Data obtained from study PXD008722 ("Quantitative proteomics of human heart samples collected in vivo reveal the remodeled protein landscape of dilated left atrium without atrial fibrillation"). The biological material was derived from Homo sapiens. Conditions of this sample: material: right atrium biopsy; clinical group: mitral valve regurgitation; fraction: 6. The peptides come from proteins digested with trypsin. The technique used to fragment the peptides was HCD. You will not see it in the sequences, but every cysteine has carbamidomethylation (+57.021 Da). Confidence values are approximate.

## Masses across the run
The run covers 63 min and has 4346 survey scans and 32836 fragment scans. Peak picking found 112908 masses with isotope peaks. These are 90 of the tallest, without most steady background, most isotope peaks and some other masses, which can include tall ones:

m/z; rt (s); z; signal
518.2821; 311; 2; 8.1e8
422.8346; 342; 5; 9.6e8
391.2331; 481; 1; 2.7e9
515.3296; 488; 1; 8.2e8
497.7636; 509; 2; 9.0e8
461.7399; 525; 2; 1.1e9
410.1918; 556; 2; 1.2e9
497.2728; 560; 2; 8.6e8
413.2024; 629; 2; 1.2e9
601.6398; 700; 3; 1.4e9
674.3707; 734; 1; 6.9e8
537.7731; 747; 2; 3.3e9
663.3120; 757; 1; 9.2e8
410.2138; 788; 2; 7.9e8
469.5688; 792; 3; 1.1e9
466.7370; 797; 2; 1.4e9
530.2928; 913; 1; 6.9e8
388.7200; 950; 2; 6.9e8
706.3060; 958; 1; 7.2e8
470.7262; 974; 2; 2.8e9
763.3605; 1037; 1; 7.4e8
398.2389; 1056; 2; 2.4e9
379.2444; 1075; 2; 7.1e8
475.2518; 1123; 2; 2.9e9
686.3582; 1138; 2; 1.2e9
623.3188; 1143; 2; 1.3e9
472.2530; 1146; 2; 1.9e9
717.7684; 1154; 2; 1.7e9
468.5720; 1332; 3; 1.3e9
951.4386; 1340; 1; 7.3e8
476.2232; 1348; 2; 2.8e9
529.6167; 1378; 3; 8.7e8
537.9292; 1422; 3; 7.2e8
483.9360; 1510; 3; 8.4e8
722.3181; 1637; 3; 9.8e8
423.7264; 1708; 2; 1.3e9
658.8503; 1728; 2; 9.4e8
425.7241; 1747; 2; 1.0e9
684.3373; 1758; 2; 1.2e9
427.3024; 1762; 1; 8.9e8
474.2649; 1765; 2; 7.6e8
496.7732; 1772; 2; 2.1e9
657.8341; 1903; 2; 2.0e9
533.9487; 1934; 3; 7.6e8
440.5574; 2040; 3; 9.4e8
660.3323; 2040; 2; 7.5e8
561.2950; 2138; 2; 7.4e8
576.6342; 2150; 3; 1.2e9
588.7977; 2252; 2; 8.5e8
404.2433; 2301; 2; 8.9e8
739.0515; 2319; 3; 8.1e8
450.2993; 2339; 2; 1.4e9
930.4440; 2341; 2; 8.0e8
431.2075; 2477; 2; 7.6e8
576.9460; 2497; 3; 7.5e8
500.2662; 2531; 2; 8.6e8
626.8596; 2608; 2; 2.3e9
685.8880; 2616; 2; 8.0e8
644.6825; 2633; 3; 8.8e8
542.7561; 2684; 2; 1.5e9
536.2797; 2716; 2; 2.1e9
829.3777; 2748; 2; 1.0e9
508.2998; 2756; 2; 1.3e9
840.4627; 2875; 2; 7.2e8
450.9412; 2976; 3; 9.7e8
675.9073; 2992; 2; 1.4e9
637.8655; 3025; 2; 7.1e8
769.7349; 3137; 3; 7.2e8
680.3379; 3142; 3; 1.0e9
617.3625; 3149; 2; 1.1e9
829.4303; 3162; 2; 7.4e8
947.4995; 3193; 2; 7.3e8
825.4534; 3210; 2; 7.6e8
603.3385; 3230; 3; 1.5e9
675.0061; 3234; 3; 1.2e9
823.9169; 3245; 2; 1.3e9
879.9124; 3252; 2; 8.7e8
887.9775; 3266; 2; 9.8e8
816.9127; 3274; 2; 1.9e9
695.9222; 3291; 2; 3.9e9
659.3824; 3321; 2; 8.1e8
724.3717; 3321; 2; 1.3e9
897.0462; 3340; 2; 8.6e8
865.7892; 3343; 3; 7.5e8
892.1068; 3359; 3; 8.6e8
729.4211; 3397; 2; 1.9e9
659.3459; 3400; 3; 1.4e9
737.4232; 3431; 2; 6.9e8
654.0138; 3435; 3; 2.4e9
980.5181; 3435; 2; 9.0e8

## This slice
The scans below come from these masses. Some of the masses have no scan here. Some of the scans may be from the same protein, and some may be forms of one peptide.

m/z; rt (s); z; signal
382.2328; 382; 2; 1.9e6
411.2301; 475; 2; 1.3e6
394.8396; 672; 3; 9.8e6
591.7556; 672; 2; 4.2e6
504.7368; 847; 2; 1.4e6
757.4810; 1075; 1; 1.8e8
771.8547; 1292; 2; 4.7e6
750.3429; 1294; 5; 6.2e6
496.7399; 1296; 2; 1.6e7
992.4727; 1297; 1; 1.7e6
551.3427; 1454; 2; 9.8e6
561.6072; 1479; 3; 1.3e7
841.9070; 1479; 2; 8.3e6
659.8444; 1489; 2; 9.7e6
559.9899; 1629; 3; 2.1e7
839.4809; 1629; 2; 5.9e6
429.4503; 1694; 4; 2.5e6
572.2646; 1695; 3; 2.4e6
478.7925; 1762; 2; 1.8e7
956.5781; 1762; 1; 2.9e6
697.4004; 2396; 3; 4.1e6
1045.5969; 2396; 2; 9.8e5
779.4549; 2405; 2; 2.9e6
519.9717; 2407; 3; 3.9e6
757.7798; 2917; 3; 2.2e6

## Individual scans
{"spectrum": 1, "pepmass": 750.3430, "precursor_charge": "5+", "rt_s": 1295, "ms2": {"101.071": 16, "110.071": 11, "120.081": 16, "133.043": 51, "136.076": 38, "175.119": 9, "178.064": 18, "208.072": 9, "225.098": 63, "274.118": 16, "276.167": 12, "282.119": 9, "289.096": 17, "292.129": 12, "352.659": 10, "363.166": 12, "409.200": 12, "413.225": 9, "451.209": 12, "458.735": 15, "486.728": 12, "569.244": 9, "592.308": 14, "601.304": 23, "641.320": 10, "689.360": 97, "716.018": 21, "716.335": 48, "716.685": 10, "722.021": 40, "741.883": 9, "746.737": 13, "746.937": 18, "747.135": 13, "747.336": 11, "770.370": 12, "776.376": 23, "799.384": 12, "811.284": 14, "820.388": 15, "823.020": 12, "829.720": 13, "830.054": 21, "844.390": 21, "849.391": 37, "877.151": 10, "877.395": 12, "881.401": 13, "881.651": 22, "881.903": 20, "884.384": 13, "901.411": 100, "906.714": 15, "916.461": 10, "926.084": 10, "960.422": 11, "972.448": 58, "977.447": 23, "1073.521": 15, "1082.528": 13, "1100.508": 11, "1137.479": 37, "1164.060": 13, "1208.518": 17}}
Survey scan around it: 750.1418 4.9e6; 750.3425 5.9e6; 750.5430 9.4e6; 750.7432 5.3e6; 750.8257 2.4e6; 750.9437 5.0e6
Ions assigned: 901.411 (y(8)), 225.098 (b(2)), 972.448 (y(9)), 133.043 (immonium C(cam)), 716.335 (y(6)), 722.021 (b(20)^3+), 136.076 (immonium Y), 601.304 (y(5)), 776.376 (b(21)^3+), 844.390 (y(7)), 830.054 (b(22)^3+ iso1), 746.937 (precursor-17^5+ iso1), 289.096 (int. CQ), 101.071 (immonium Q), 906.714 (y(23)^3+), 1073.521 (b(20)-18^2+), 458.735 (b(9)^2+), 747.135 (precursor-17^5+ iso2), 746.737 (precursor-17^5+), 1164.060 (b(21)^2+), 884.384 (y(8)-17), 1082.528 (b(20)^2+), 829.720 (b(22)^3+), 409.200 (b(8)^2+), 451.209 (y(8)^2+), 799.384 (b(8)-18), 486.728 (y(9)^2+), 276.167 (y(2)), 110.071 (immonium H), 747.336 (precursor-17^5+ iso3), 1100.508 (y(10)), 641.320 (b(12)^2+), 916.461 (b(9)), 352.659 (b(7)^2+), 282.119 (b(3)), 413.225 (y(3)), 175.119 (y(1))
Hits:
- SHGPTHSLVIHDVRPEDQGTYCCQAGQDSTHTR at M+1 (99%)
From: Obscurin-like protein 1 (OBSL1, O75147)

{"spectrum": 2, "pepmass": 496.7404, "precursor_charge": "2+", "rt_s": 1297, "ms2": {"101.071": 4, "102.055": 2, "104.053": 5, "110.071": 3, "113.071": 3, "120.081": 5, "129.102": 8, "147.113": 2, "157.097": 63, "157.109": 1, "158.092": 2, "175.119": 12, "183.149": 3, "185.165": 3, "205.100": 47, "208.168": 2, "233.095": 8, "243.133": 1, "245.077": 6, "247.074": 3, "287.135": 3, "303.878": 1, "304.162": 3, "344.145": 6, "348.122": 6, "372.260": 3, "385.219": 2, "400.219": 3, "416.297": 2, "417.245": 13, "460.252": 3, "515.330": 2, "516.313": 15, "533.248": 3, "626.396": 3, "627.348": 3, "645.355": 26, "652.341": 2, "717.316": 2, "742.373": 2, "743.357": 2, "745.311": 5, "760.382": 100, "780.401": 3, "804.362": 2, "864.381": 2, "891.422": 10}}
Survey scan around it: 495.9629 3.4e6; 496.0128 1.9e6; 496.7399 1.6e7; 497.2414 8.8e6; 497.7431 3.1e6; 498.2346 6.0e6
Ions assigned: 760.382 (y(6)), 205.100 (a(2)), 645.355 (y(5)), 516.313 (y(4)), 417.245 (y(3)), 175.119 (y(1)), 891.422 (y(7)), 233.095 (b(2)), 245.077 (int. DE), 348.122 (b(3)), 344.145 (int. DEV), 104.053 (immonium M), 304.162 (y(2)), 627.348 (y(5)-18), 247.074 (int. MD), 400.219 (y(3)-17), 287.135 (y(2)-17), 743.357 (y(6)-17), 102.055 (immonium E), 742.373 (y(6)-18), 158.092 (y(1)-17), 157.109 (y(1)-18), 243.133 (int. IE)
Hits:
- TMDEVIER (99%)
From: Retinal dehydrogenase 2 (ALDH1A2, O94788)

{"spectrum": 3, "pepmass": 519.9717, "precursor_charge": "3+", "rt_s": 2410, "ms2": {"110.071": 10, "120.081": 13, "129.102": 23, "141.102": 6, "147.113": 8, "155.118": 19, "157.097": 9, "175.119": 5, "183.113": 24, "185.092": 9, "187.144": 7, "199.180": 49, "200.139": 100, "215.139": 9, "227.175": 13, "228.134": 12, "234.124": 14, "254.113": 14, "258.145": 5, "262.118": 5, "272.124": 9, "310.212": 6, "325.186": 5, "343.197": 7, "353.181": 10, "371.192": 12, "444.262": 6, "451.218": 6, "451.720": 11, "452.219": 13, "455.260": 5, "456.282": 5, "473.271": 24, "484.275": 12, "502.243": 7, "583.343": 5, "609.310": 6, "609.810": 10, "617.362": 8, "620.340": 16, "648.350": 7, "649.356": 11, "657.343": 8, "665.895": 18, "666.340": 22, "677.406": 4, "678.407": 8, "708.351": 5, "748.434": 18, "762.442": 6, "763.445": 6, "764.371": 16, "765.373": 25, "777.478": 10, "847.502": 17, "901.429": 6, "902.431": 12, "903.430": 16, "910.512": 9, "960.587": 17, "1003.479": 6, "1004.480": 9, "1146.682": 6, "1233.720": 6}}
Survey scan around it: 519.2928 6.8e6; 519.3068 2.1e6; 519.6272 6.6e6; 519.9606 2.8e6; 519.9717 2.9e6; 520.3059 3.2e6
Ions assigned: 200.139 (a(2)), 473.271 (y(4)), 129.102 (y(1)-18), 665.895 (y(12)^2+), 748.434 (y(6)), 847.502 (y(7)), 960.587 (y(8)), 620.340 (y(5)), 254.113 (int. PSS-18), 120.081 (immonium F), 484.275 (int. PSSVL), 228.134 (b(2)), 371.192 (int. PSSV), 272.124 (int. PSS), 617.362 (y(11)^2+), 147.113 (y(1)), 444.262 (y(12)^3+), 1233.720 (y(11)), 1146.682 (y(10)), 583.343 (int. PSSVLV), 455.260 (y(4)-18), 258.145 (y(2)-17), 325.186 (b(3))
Hits:
- NLPSSVLVKFPTQK (99%)
From: Nascent polypeptide-associated complex subunit alpha, muscle-specific form (NACA, E9PAV3)

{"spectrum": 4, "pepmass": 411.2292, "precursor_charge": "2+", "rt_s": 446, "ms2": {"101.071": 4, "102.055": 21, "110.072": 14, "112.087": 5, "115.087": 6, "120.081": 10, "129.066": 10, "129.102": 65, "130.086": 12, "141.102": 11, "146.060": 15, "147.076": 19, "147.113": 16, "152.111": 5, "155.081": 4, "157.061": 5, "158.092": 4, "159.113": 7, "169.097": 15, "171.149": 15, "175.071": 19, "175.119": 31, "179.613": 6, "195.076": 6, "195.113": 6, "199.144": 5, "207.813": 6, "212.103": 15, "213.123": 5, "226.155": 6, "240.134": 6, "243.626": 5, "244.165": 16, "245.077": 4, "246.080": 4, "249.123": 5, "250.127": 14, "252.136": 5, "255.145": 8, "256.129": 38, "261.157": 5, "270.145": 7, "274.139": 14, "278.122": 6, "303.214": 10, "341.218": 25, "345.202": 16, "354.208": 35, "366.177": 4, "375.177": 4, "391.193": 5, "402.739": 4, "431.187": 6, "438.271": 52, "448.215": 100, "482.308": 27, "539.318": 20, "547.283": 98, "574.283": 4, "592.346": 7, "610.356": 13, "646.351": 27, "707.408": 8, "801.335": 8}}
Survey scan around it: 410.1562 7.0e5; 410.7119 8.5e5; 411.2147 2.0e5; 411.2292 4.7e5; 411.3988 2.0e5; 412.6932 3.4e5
Ions assigned: 129.102 (y(1)-18), 438.271 (y(4)), 354.208 (y(7)^2+), 341.218 (y(3)), 539.318 (y(5)), 345.202 (y(7)-18^2+), 244.165 (y(2)), 147.113 (y(1)), 212.103 (b(3)), 610.356 (y(6)), 130.086 (y(1)-17), 707.408 (y(7)), 270.145 (int. PAT), 592.346 (y(6)-18), 226.155 (y(2)-18), 252.136 (int. PAT-18), 261.157 (y(5)-18^2+), 366.177 (b(5)-18)
Hits:
- GGPATPPPK (99%)
From: Nascent polypeptide-associated complex subunit alpha, muscle-specific form (NACA, E9PAV3)

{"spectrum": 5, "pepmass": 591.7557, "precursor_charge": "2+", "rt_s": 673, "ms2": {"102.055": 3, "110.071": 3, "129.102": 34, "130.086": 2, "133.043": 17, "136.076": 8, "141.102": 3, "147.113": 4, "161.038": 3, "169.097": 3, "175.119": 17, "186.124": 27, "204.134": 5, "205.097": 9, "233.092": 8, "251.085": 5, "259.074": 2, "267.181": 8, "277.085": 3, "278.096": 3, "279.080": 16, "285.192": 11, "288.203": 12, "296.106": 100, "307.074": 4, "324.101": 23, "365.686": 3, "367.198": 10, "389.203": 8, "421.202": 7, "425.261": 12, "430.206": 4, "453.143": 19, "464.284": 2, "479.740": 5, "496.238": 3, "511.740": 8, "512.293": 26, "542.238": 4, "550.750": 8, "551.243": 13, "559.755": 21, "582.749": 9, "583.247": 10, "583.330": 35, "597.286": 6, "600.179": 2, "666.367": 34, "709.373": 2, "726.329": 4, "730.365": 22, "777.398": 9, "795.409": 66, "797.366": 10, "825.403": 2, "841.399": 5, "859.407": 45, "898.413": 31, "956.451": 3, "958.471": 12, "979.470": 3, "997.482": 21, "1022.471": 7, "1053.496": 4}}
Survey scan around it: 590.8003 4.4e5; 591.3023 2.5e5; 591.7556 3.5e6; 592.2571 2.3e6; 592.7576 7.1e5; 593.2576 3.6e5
Ions assigned: 296.106 (a(2)), 795.409 (y(7)-64), 859.407 (y(7)), 583.330 (y(5)), 666.367 (y(6)-64), 512.293 (y(4)), 324.101 (b(2)), 730.365 (y(6)), 559.755 (precursor-64^2+), 453.143 (b(3)), 175.119 (y(1)), 133.043 (a(1)), 425.261 (y(3)), 288.203 (y(2)), 958.471 (y(8)-64), 583.247 (precursor-18^2+ iso1), 582.749 (precursor-18^2+), 136.076 (immonium Y), 511.740 (y(8)^2+), 1022.471 (y(8)), 421.202 (y(7)-18^2+), 479.740 (y(8)-64^2+), 841.399 (y(7)-18), 430.206 (y(7)^2+), 365.686 (y(6)^2+), 110.071 (immonium H), 102.055 (immonium E), 277.085 (int. EM[Oxidation]), 600.179 (b(4)), 259.074 (int. EM[Oxidation]-18)
Hits:
- CYEM[Oxidation]ASHLR (99%)
From: Profilin-1 (PFN1, P07737)

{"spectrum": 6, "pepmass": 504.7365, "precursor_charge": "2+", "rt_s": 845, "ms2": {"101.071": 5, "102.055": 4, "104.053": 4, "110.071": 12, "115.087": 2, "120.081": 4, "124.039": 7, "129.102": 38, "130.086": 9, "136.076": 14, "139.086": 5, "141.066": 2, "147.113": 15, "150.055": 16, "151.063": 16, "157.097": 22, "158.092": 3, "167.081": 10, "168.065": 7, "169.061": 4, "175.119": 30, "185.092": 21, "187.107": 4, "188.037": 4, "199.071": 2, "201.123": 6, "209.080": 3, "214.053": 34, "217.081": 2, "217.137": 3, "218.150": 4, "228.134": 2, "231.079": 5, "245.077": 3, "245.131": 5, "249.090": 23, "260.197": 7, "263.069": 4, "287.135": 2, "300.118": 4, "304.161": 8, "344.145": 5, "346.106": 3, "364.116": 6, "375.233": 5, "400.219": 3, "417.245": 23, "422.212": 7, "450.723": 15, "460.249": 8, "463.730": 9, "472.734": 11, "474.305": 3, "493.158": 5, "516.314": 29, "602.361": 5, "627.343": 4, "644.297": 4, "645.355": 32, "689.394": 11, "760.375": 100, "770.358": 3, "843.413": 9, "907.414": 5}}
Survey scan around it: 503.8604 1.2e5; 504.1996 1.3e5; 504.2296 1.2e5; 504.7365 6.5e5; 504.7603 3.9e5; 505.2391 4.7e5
Compared with scan 2, this peptide measures about 15.99 Da heavier. The peaks in common include scan 2's y(1), y(2), y(3), y(4), y(5) and y(6). Moved by the same mass: that scan's b(2) to 249.090, b(3) to 364.116, y(7) to 907.414.
Ions assigned: 760.375 (y(6)), 645.355 (y(5)), 175.119 (y(1)), 516.314 (y(4)), 417.245 (y(3)), 249.090 (b(2)), 185.092 (b(2)-64), 472.734 (precursor-64^2+), 843.413 (y(7)-64), 304.161 (y(2)), 364.116 (b(3)), 231.079 (b(2)-18), 493.158 (b(4)), 907.414 (y(7)), 344.145 (int. DEV), 102.055 (immonium E), 627.343 (y(5)-18), 263.069 (int. M[Oxidation]D), 300.118 (b(3)-64), 104.053 (immonium M), 158.092 (y(1)-17), 245.077 (int. DE), 400.219 (y(3)-17), 346.106 (b(3)-18), 770.358 (b(7)-64), 287.135 (y(2)-17), 217.081 (int. DE-28)
Hits:
- TM[Oxidation]DEVIER (99%)
From: Retinal dehydrogenase 2 (ALDH1A2, O94788)

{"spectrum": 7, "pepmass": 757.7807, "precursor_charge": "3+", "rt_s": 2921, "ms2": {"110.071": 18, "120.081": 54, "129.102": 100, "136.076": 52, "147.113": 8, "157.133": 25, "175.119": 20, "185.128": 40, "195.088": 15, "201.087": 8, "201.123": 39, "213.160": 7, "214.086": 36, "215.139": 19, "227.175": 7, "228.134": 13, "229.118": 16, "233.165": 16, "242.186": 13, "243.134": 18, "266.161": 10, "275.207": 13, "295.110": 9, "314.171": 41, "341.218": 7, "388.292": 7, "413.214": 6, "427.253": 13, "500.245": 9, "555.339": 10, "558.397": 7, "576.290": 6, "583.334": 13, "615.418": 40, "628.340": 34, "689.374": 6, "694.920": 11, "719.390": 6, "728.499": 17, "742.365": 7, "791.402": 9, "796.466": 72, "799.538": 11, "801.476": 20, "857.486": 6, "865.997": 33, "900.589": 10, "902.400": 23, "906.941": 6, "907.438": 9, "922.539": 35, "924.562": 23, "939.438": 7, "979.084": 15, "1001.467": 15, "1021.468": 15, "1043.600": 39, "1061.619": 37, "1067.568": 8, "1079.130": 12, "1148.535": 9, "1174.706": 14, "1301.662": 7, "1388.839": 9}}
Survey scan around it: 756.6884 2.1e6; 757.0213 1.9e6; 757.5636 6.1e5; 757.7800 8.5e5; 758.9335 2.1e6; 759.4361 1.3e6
Ions assigned: no assignments
Hits: none found

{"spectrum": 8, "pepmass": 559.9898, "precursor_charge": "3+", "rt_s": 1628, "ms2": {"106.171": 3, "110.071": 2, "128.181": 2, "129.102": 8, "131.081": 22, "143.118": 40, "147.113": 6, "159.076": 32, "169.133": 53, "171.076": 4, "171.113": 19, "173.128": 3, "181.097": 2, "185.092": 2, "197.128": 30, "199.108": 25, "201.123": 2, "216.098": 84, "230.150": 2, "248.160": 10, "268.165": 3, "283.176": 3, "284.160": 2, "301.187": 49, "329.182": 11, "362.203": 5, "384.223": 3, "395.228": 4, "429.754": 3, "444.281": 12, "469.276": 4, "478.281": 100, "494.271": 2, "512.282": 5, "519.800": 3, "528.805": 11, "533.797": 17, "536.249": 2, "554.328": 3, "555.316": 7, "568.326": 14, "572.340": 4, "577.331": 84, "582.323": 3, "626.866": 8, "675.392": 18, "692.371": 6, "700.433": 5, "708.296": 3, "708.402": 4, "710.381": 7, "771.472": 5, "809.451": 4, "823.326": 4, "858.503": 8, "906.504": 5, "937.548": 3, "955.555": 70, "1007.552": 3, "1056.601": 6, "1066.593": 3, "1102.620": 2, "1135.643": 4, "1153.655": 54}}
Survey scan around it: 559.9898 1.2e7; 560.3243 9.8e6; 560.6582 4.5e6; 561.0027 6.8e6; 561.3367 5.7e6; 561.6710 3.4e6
Ions assigned: 478.281 (y(9)^2+), 577.331 (y(11)^2+), 216.098 (b(3)), 955.555 (y(9)), 1153.655 (y(11)), 169.133 (int. PV-28), 301.187 (a(4)), 143.118 (int. GI-28), 159.076 (b(2)), 197.128 (int. PV), 199.108 (int. PT), 131.081 (a(2)), 171.113 (int. GI), 675.392 (y(13)^2+), 568.326 (y(11)-18^2+), 444.281 (y(4)), 528.805 (y(10)^2+), 329.182 (b(4)), 248.160 (y(2)), 626.866 (y(12)^2+), 129.102 (y(1)-18), 858.503 (y(8)), 555.316 (y(5)-17), 1056.601 (y(10)), 147.113 (y(1)), 700.433 (y(6)), 512.282 (int. PSAKQ), 771.472 (y(7)), 469.276 (y(9)-18^2+), 1135.643 (y(11)-18), 395.228 (int. PVPT), 572.340 (y(5)), 429.754 (y(8)^2+), 384.223 (int. PSAK), 937.548 (y(9)-18), 519.800 (y(10)-18^2+), 582.323 (int. PTPSAK), 268.165 (int. GIP), 173.128 (int. VT-28), 554.328 (y(5)-18), 181.097 (int. PT-18), 185.092 (int. PS), 230.150 (y(2)-18), 201.123 (int. VT)
Hits:
- SAGIPVPTPSAKQPVTK (99%)
From: Nascent polypeptide-associated complex subunit alpha, muscle-specific form (NACA, E9PAV3)

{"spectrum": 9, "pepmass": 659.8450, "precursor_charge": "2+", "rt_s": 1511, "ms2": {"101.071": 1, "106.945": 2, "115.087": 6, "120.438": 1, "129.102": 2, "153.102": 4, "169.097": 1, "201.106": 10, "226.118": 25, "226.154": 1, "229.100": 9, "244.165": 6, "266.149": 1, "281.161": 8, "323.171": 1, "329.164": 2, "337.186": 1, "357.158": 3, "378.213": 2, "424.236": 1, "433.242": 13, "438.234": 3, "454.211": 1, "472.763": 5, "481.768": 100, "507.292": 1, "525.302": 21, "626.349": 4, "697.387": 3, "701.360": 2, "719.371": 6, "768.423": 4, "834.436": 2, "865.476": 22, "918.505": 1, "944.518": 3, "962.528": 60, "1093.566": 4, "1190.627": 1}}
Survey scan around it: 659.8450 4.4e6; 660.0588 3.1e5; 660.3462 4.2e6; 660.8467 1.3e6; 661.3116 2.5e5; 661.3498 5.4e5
Ions assigned: 481.768 (y(10)^2+), 962.528 (y(10)), 226.118 (b(3)), 865.476 (y(9)), 525.302 (y(5)), 433.242 (y(9)^2+), 201.106 (int. PM-28), 229.100 (int. PM), 244.165 (y(2)), 472.763 (y(10)-18^2+), 768.423 (y(8)), 1093.566 (y(11)), 626.349 (y(6)), 697.387 (y(7)), 944.518 (y(10)-18), 438.234 (int. PPAAT), 357.158 (b(4)), 129.102 (y(1)-18), 329.164 (a(4)), 1190.627 (y(12)), 424.236 (y(9)-18^2+), 337.186 (int. PPAA), 101.071 (a(2)), 507.292 (y(5)-18), 454.211 (b(5)), 226.154 (y(2)-18), 169.097 (int. AP), 266.149 (int. PPA)
Hits:
- GAPMPPAATPPSPK (99%)
From: Nascent polypeptide-associated complex subunit alpha, muscle-specific form (NACA, E9PAV3)

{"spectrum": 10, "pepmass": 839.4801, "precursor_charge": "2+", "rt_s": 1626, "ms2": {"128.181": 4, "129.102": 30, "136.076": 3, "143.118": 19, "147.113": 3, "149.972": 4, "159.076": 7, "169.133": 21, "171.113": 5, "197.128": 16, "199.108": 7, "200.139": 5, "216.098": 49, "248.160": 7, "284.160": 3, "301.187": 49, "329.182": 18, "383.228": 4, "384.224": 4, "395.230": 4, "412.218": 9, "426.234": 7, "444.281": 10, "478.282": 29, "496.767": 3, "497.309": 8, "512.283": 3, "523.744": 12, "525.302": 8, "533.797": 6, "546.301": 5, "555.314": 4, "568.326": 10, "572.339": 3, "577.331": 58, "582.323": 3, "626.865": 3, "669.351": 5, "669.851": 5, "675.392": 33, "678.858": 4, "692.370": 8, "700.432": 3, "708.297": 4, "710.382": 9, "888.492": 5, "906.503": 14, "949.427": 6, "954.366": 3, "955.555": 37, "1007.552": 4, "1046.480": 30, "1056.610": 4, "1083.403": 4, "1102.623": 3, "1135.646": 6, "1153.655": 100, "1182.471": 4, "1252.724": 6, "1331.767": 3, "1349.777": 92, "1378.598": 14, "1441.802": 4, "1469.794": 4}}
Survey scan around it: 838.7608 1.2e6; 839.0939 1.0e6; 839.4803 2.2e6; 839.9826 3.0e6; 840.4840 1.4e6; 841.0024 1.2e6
Same neutral mass as scan 8, in a different charge state and at about the same time. The peaks in common include scan 8's y(6), y(9), y(9)^2+, y(10), y(11), y(11)^2+, y(12)^2+ and y(13)^2+.
Ions assigned: 1153.655 (y(11)), 1349.777 (y(13)), 577.331 (y(11)^2+), 216.098 (b(3)), 301.187 (a(4)), 955.555 (y(9)), 675.392 (y(13)^2+), 129.102 (y(1)-18), 478.282 (y(9)^2+), 169.133 (int. PV-28), 143.118 (int. GI-28), 329.182 (b(4)), 197.128 (int. PV), 568.326 (y(11)-18^2+), 444.281 (y(4)), 525.302 (b(6)), 497.309 (a(6)), 426.234 (b(5)), 159.076 (b(2)), 248.160 (y(2)), 199.108 (int. PT), 1252.724 (y(12)), 1135.646 (y(11)-18), 200.139 (int. AK), 171.113 (int. GI), 1056.610 (y(10)), 555.314 (y(5)-17), 384.224 (int. PSAK), 395.230 (int. PVPT), 582.323 (int. PTPSAK), 147.113 (y(1)), 700.432 (y(6)), 1331.767 (y(13)-18), 626.865 (y(12)^2+), 572.339 (y(5)), 512.283 (int. PSAKQ)
Hits:
- SAGIPVPTPSAKQPVTK (99%)
From: Nascent polypeptide-associated complex subunit alpha, muscle-specific form (NACA, E9PAV3)

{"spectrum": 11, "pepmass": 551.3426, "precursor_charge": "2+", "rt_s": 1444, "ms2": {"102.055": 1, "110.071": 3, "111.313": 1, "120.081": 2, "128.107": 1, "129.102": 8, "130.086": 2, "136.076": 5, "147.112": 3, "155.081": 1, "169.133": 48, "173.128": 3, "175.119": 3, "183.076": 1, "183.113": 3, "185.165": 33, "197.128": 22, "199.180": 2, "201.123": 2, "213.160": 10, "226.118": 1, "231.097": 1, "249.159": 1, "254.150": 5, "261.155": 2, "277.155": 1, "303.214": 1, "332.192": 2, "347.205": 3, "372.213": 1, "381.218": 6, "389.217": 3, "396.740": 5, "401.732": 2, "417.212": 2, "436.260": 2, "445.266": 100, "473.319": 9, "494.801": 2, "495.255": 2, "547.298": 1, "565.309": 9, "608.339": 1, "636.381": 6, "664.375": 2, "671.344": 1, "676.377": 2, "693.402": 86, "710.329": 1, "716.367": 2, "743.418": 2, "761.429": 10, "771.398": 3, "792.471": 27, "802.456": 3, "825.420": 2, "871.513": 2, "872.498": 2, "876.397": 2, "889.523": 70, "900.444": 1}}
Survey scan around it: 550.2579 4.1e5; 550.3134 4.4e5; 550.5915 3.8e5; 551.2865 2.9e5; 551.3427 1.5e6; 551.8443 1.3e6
Ions assigned: 445.266 (y(8)^2+), 693.402 (y(6)), 889.523 (y(8)), 169.133 (int. VP-28), 185.165 (a(2)), 792.471 (y(7)), 197.128 (int. VP), 213.160 (b(2)), 473.319 (y(4)), 129.102 (y(1)-18), 636.381 (y(5)), 254.150 (int. PVG), 396.740 (y(7)^2+), 136.076 (immonium Y), 347.205 (y(6)^2+), 147.112 (y(1)), 676.377 (y(6)-17), 872.498 (y(8)-17), 494.801 (y(9)^2+), 130.086 (y(1)-17), 417.212 (int. PVGY), 303.214 (y(2))
Hits:
- LVPVGYGIRK (99%)
From: Elongation factor 1-delta (EEF1D, P29692)

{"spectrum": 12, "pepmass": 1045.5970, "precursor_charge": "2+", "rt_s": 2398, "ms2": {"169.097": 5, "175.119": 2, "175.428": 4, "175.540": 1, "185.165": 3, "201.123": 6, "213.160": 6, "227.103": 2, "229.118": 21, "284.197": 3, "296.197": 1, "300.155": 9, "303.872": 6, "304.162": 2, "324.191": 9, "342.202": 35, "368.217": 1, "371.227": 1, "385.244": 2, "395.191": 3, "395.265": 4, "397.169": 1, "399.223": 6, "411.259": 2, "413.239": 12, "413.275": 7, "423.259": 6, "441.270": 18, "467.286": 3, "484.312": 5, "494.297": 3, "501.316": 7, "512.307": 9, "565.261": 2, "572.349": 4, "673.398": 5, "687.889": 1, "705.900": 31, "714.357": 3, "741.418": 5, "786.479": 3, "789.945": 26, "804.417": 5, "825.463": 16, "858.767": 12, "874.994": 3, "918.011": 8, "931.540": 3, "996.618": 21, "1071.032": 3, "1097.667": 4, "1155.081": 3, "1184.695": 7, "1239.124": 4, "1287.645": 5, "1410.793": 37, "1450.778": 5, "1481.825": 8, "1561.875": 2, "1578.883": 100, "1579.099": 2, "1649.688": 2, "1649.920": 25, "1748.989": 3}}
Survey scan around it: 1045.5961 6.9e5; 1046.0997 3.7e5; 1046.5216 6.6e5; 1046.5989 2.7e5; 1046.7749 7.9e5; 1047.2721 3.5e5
Ions assigned: 1578.883 (y(15)), 1410.793 (y(13)), 342.202 (b(3)), 705.900 (y(13)^2+), 789.945 (y(15)^2+), 1649.920 (y(16)), 229.118 (b(2)), 996.618 (y(9)), 441.270 (b(4)), 825.463 (y(16)^2+), 324.191 (b(3)-18), 512.307 (b(5)), 1481.825 (y(14)), 501.316 (y(4)), 1184.695 (y(11)), 413.275 (a(4)), 423.259 (b(4)-18), 201.123 (a(2)), 399.223 (int. STPI), 213.160 (int. VL), 484.312 (a(5)), 741.418 (y(14)^2+), 169.097 (int. AP), 673.398 (y(6)), 572.349 (y(5)), 1097.667 (y(10)), 874.994 (y(17)^2+), 786.479 (y(7)), 284.197 (int. LVA), 1748.989 (y(17)), 185.165 (int. VL-28), 494.297 (b(5)-18), 931.540 (y(18)^2+), 395.191 (int. PAPE), 227.103 (int. PE)
Hits:
- EVLVAPAPESTPIITAPTRK (99%)
From: Nascent polypeptide-associated complex subunit alpha, muscle-specific form (NACA, E9PAV3)

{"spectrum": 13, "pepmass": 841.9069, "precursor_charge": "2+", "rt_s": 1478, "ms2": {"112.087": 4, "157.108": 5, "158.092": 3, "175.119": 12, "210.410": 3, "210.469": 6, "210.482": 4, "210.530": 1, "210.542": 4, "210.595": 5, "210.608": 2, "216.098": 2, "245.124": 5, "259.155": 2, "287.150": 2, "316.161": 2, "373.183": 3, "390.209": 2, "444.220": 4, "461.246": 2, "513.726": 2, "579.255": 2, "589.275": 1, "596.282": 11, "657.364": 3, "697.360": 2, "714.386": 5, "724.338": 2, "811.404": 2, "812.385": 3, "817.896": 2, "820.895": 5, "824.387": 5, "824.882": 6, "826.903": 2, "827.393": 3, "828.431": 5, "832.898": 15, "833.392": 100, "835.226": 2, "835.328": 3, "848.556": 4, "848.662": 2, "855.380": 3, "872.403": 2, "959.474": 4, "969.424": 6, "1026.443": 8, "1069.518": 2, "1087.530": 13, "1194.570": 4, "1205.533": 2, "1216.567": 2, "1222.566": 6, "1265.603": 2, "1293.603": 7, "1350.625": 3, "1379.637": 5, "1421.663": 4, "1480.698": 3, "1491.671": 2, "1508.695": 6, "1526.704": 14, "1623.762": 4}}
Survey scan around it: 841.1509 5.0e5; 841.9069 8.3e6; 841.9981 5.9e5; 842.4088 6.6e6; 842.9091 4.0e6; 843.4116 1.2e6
Ions assigned: 833.392 (precursor-17^2+), 832.898 (precursor-18^2+), 1526.704 (y(14)), 1087.530 (y(11)), 175.119 (y(1)), 596.282 (b(4)), 1026.443 (b(8)), 1293.603 (b(11)), 969.424 (b(7)), 1508.695 (b(14)), 1222.566 (b(10)), 1379.637 (y(13)), 157.108 (y(1)-18), 245.124 (y(2)-17), 828.431 (y(9)), 714.386 (y(8)), 959.474 (y(10)), 1194.570 (a(10)), 444.220 (y(5)-17), 1421.663 (b(13)), 112.087 (immonium R-17), 855.380 (b(6)), 373.183 (y(4)-17), 1350.625 (b(12)), 657.364 (y(7)), 158.092 (y(1)-17), 1480.698 (a(14)), 513.726 (b(8)^2+), 461.246 (y(5)), 390.209 (y(4)), 811.404 (y(9)-17), 1265.603 (a(11)), 1216.567 (y(12)), 579.255 (b(4)-17), 724.338 (b(5)), 287.150 (b(2)-17), 316.161 (y(3)-17), 1205.533 (b(10)-17), 697.360 (y(8)-17), 1069.518 (y(11)-18), 1491.671 (b(14)-17), 216.098 (int. GAS)
Hits:
- RFYEQMNGPVAGASR (99%)
From: Elongation factor 1-delta (EEF1D, P29692)

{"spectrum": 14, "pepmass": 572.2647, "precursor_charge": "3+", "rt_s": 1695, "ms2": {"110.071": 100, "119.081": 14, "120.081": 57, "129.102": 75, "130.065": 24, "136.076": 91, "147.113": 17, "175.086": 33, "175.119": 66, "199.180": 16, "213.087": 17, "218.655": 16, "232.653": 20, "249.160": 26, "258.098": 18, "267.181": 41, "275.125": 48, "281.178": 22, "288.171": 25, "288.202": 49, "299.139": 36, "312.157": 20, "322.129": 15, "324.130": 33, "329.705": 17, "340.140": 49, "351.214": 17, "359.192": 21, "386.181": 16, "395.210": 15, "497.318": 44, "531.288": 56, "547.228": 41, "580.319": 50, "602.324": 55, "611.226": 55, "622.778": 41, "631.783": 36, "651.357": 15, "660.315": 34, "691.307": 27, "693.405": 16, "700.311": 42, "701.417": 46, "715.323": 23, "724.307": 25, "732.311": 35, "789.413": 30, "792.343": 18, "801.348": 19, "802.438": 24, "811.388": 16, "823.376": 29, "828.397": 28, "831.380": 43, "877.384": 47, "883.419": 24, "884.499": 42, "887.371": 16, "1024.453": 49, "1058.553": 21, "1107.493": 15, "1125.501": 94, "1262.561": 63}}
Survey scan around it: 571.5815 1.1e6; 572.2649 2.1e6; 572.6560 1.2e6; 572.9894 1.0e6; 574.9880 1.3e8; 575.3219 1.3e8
Ions assigned: 136.076 (immonium Y), 175.119 (y(1)), 611.226 (y(4)), 547.228 (y(4)-64), 660.315 (y(5)-64), 823.376 (y(6)-64), 724.307 (y(5)), 715.323 (b(7)), 801.348 (y(13)^2+), 792.343 (y(13)-18^2+), 887.371 (y(6))
Hits:
- LKADDDGIYLCEM[Oxidation]R (90%)
From: Obscurin-like protein 1 (OBSL1, O75147)

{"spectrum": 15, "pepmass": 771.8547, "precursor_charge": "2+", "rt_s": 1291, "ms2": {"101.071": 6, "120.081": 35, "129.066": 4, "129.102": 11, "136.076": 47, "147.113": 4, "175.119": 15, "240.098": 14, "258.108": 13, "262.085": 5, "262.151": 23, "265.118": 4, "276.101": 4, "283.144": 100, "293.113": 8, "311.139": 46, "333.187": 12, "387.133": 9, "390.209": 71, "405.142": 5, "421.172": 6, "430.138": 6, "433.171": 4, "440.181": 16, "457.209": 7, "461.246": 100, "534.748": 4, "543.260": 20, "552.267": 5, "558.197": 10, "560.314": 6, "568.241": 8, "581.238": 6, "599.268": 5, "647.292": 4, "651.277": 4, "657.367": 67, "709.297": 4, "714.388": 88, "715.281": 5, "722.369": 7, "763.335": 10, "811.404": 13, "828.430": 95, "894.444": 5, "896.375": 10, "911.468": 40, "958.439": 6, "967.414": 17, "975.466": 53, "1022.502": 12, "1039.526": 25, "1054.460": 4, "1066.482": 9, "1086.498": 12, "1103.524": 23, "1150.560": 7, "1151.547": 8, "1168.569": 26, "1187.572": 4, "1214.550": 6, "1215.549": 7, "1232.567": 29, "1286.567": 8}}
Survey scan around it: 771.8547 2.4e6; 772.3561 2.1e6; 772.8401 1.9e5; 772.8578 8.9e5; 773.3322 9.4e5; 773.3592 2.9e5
Compared with scan 13, this peptide measures about 140.10 Da lighter. Shared peaks include scan 13's y(1), y(4), y(5), y(7), y(8) and y(9). Shifted by that mass: scan 13's b(6) to 715.281 (b(5) here).
Ions assigned: 461.246 (y(5)), 283.144 (a(2)), 828.430 (y(9)), 714.388 (y(8)), 390.209 (y(4)), 657.367 (y(7)), 975.466 (y(10)), 136.076 (immonium Y), 311.139 (b(2)), 911.468 (y(10)-64), 120.081 (immonium F), 1232.567 (y(12)), 1168.569 (y(12)-64), 1039.526 (y(11)-64), 1103.524 (y(11)), 262.151 (y(2)), 543.260 (y(11)-18^2+), 440.181 (b(3)), 175.119 (y(1)), 811.404 (y(9)-17), 1086.498 (y(11)-17), 333.187 (y(3)), 763.335 (precursor-17^2+), 387.133 (int. EQM[Oxidation]-18), 293.113 (int. YE), 568.241 (b(4)), 1215.549 (y(12)-17), 958.439 (y(10)-17), 1214.550 (y(12)-18), 421.172 (int. YEQ), 101.071 (immonium Q), 560.314 (y(6)), 405.142 (int. EQM[Oxidation]), 715.281 (b(5)), 552.267 (y(11)^2+), 262.085 (int. M[Oxidation]N), 276.101 (int. QM[Oxidation]), 265.118 (int. YE-28), 651.277 (b(5)-64), 129.066 (int. AG)
Hits:
- FYEQM[Oxidation]NGPVAGASR (99%)
From: Elongation factor 1-delta (EEF1D, P29692)
Probable co-eluting peptide: QEGYVASSSEAEMR, 2+, precursor 772.34. Ions: 258.108 (b(2)), 896.375 (y(8)), 967.414 (y(9)), 1066.482 (y(10)), 1286.567 (y(12))

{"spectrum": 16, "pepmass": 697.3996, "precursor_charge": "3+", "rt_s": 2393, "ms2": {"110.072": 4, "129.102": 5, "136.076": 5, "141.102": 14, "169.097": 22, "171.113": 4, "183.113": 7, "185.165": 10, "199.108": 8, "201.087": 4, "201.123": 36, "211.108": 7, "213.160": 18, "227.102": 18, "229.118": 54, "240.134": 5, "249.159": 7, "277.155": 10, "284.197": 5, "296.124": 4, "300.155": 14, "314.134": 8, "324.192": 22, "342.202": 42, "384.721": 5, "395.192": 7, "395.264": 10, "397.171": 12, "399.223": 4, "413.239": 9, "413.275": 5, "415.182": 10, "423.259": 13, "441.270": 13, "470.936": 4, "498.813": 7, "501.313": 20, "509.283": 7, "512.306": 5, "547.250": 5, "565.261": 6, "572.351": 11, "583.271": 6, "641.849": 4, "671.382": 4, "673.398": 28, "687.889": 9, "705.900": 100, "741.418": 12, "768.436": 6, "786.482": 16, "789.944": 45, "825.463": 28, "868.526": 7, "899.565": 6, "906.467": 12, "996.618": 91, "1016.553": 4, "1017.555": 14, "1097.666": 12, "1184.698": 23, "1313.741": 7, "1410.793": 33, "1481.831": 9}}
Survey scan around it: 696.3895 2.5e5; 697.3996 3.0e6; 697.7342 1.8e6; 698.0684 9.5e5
Same neutral mass as scan 12, at another charge and at about the same time. The peaks in common include that scan's y(10), y(11), y(13), y(13)^2+, y(14), y(14)^2+, y(15)^2+ and y(16)^2+.
Ions assigned: 705.900 (y(13)^2+), 996.618 (y(9)), 229.118 (b(2)), 789.944 (y(15)^2+), 342.202 (b(3)), 201.123 (a(2)), 1410.793 (y(13)), 825.463 (y(16)^2+), 673.398 (y(6)), 1184.698 (y(11)), 324.192 (b(3)-18), 169.097 (int. AP), 501.313 (y(4)), 213.160 (int. VL), 227.102 (int. PE), 786.482 (y(7)), 141.102 (int. AP-28), 441.270 (b(4)), 423.259 (b(4)-18), 741.418 (y(14)^2+), 1097.666 (y(10)), 572.351 (y(5)), 415.182 (int. PEST), 185.165 (int. VL-28), 1481.831 (y(14)), 199.108 (int. TP), 314.134 (int. PES), 395.192 (int. PAPE), 498.813 (y(9)^2+), 211.108 (b(2)-18), 1313.741 (y(12)), 583.271 (int. PAPEST), 899.565 (y(8)), 413.275 (a(4)), 284.197 (int. LVA), 240.134 (int. APA), 512.306 (b(5)), 129.102 (y(1)-18), 399.223 (int. STPI), 171.113 (int. VA), 296.124 (int. PES-18)
Hits:
- EVLVAPAPESTPIITAPTRK (99%)
From: Nascent polypeptide-associated complex subunit alpha, muscle-specific form (NACA, E9PAV3)

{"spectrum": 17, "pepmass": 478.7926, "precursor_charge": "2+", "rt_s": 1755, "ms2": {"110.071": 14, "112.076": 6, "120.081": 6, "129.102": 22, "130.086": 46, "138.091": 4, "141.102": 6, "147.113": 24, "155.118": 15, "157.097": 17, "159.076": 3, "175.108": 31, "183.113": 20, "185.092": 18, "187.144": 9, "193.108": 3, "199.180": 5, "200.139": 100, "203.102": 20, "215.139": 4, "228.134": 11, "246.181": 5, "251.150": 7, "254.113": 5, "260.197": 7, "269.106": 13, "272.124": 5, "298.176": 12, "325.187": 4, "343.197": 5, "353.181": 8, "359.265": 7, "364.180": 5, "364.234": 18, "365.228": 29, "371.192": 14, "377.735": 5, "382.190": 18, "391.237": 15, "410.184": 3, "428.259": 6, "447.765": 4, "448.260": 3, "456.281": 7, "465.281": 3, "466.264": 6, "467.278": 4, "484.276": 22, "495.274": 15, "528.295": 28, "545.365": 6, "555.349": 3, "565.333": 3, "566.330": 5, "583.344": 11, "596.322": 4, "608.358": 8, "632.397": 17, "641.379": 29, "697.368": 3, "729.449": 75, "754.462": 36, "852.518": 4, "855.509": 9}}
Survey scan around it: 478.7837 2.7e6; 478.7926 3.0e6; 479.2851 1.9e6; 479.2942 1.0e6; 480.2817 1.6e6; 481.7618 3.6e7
Relative to scan 3, this peptide measures about 601.32 Da lighter. Shared peaks include that scan's b(2), b(3) and y(1). Moved by the same mass, divided by the ion's charge: that scan's y(7) to 246.181 (y(2) here), y(8) to 359.265 (y(3) here), y(10) to 545.365 (y(5) here), y(11) to 632.397 (y(6) here), y(12)^2+ to 365.228 (y(7)^2+ here).
Ions assigned: 200.139 (a(2)), 729.449 (y(7)), 130.086 (y(1)-17), 365.228 (y(7)^2+), 147.113 (y(1)), 129.102 (y(1)-18), 484.276 (int. PSSVL), 632.397 (y(6)), 371.192 (int. PSSV), 298.176 (int. LPS), 228.134 (b(2)), 583.344 (int. PSSVLV), 359.265 (y(3)), 545.365 (y(5)), 254.113 (int. PSS-18), 246.181 (y(2)), 272.124 (int. PSS), 325.187 (b(3))
Hits:
- NLPSSVLVK (99%)
From: Nascent polypeptide-associated complex subunit alpha, muscle-specific form (NACA, E9PAV3)

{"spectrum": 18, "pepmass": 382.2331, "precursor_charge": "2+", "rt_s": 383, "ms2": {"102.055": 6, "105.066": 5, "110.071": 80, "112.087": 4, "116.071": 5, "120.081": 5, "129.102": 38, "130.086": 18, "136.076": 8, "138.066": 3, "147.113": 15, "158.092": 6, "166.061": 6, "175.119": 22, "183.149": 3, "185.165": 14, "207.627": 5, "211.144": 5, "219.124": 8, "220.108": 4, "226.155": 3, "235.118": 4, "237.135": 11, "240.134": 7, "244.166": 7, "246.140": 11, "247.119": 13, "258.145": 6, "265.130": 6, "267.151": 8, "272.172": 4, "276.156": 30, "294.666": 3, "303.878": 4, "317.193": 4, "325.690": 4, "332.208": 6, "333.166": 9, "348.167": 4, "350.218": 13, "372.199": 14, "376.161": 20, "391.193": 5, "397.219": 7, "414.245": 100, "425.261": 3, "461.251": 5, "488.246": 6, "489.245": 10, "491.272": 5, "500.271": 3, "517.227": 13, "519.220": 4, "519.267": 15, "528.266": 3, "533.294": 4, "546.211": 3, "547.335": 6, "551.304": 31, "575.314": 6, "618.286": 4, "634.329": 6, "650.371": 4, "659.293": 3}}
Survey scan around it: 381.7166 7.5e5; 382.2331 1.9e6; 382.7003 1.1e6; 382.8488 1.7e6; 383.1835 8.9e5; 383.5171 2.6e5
Ions assigned: 414.245 (y(4)), 110.071 (immonium H), 551.304 (y(5)), 276.156 (y(5)^2+), 175.119 (y(1)), 185.165 (a(2)), 350.218 (b(3)), 237.135 (int. VH), 397.219 (y(4)-17), 240.134 (int. PAA), 332.208 (b(3)-18), 158.092 (y(1)-17), 207.627 (y(4)^2+), 650.371 (y(6)), 112.087 (immonium R-17), 235.118 (int. HP), 325.690 (y(6)^2+), 317.193 (y(3))
Hits:
- IVHPAAR (99%)
From: Obscurin-like protein 1 (OBSL1, O75147)

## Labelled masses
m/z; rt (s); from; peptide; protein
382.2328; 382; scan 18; IVHPAAR; OBSL1
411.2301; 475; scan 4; GGPATPPPK; NACA
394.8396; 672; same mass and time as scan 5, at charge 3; CYEM[Oxidation]ASHLR; PFN1
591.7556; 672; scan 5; CYEM[Oxidation]ASHLR; PFN1
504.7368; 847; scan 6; TM[Oxidation]DEVIER; ALDH1A2
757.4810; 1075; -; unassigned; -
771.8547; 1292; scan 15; FYEQM[Oxidation]NGPVAGASR; EEF1D
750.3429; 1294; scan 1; SHGPTHSLVIHDVRPEDQGTYCCQAGQDSTHTR at M+1; OBSL1
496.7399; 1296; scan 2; TMDEVIER; ALDH1A2
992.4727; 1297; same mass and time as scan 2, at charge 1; TMDEVIER; ALDH1A2
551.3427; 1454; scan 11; LVPVGYGIRK; EEF1D
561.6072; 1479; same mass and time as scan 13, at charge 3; RFYEQMNGPVAGASR; EEF1D
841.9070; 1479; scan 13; RFYEQMNGPVAGASR; EEF1D
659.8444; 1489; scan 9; GAPMPPAATPPSPK; NACA
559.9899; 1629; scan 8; SAGIPVPTPSAKQPVTK; NACA
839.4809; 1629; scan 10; SAGIPVPTPSAKQPVTK; NACA
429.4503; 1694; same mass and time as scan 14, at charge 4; LKADDDGIYLCEM[Oxidation]R; OBSL1
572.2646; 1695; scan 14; LKADDDGIYLCEM[Oxidation]R; OBSL1
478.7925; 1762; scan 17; NLPSSVLVK; NACA
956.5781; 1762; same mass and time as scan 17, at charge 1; NLPSSVLVK; NACA
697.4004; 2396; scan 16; EVLVAPAPESTPIITAPTRK; NACA
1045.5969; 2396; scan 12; EVLVAPAPESTPIITAPTRK; NACA
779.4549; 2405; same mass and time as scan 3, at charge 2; NLPSSVLVKFPTQK; NACA
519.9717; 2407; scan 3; NLPSSVLVKFPTQK; NACA
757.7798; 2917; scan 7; unassigned; -

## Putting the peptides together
- Scans 1, 14 and 18: 3 peptides of Obscurin-like protein 1 (OBSL1, O75147). These scans cover residues 402-415, 1081-1087 and 1858-1890 of its 1896 residues.
- Scans 3, 4, 8, 9, 10, 12, 16 and 17: 6 peptides of Nascent polypeptide-associated complex subunit alpha, muscle-specific form (NACA, E9PAV3). These scans cover residues 517-530, 1101-1114, 1253-1261, 1683-1702 and 1867-1883 of its 2078 residues.
- Scans 11, 13 and 15: 3 peptides of Elongation factor 1-delta (EEF1D, P29692). These scans cover residues 24-38 and 233-242 of its 281 residues.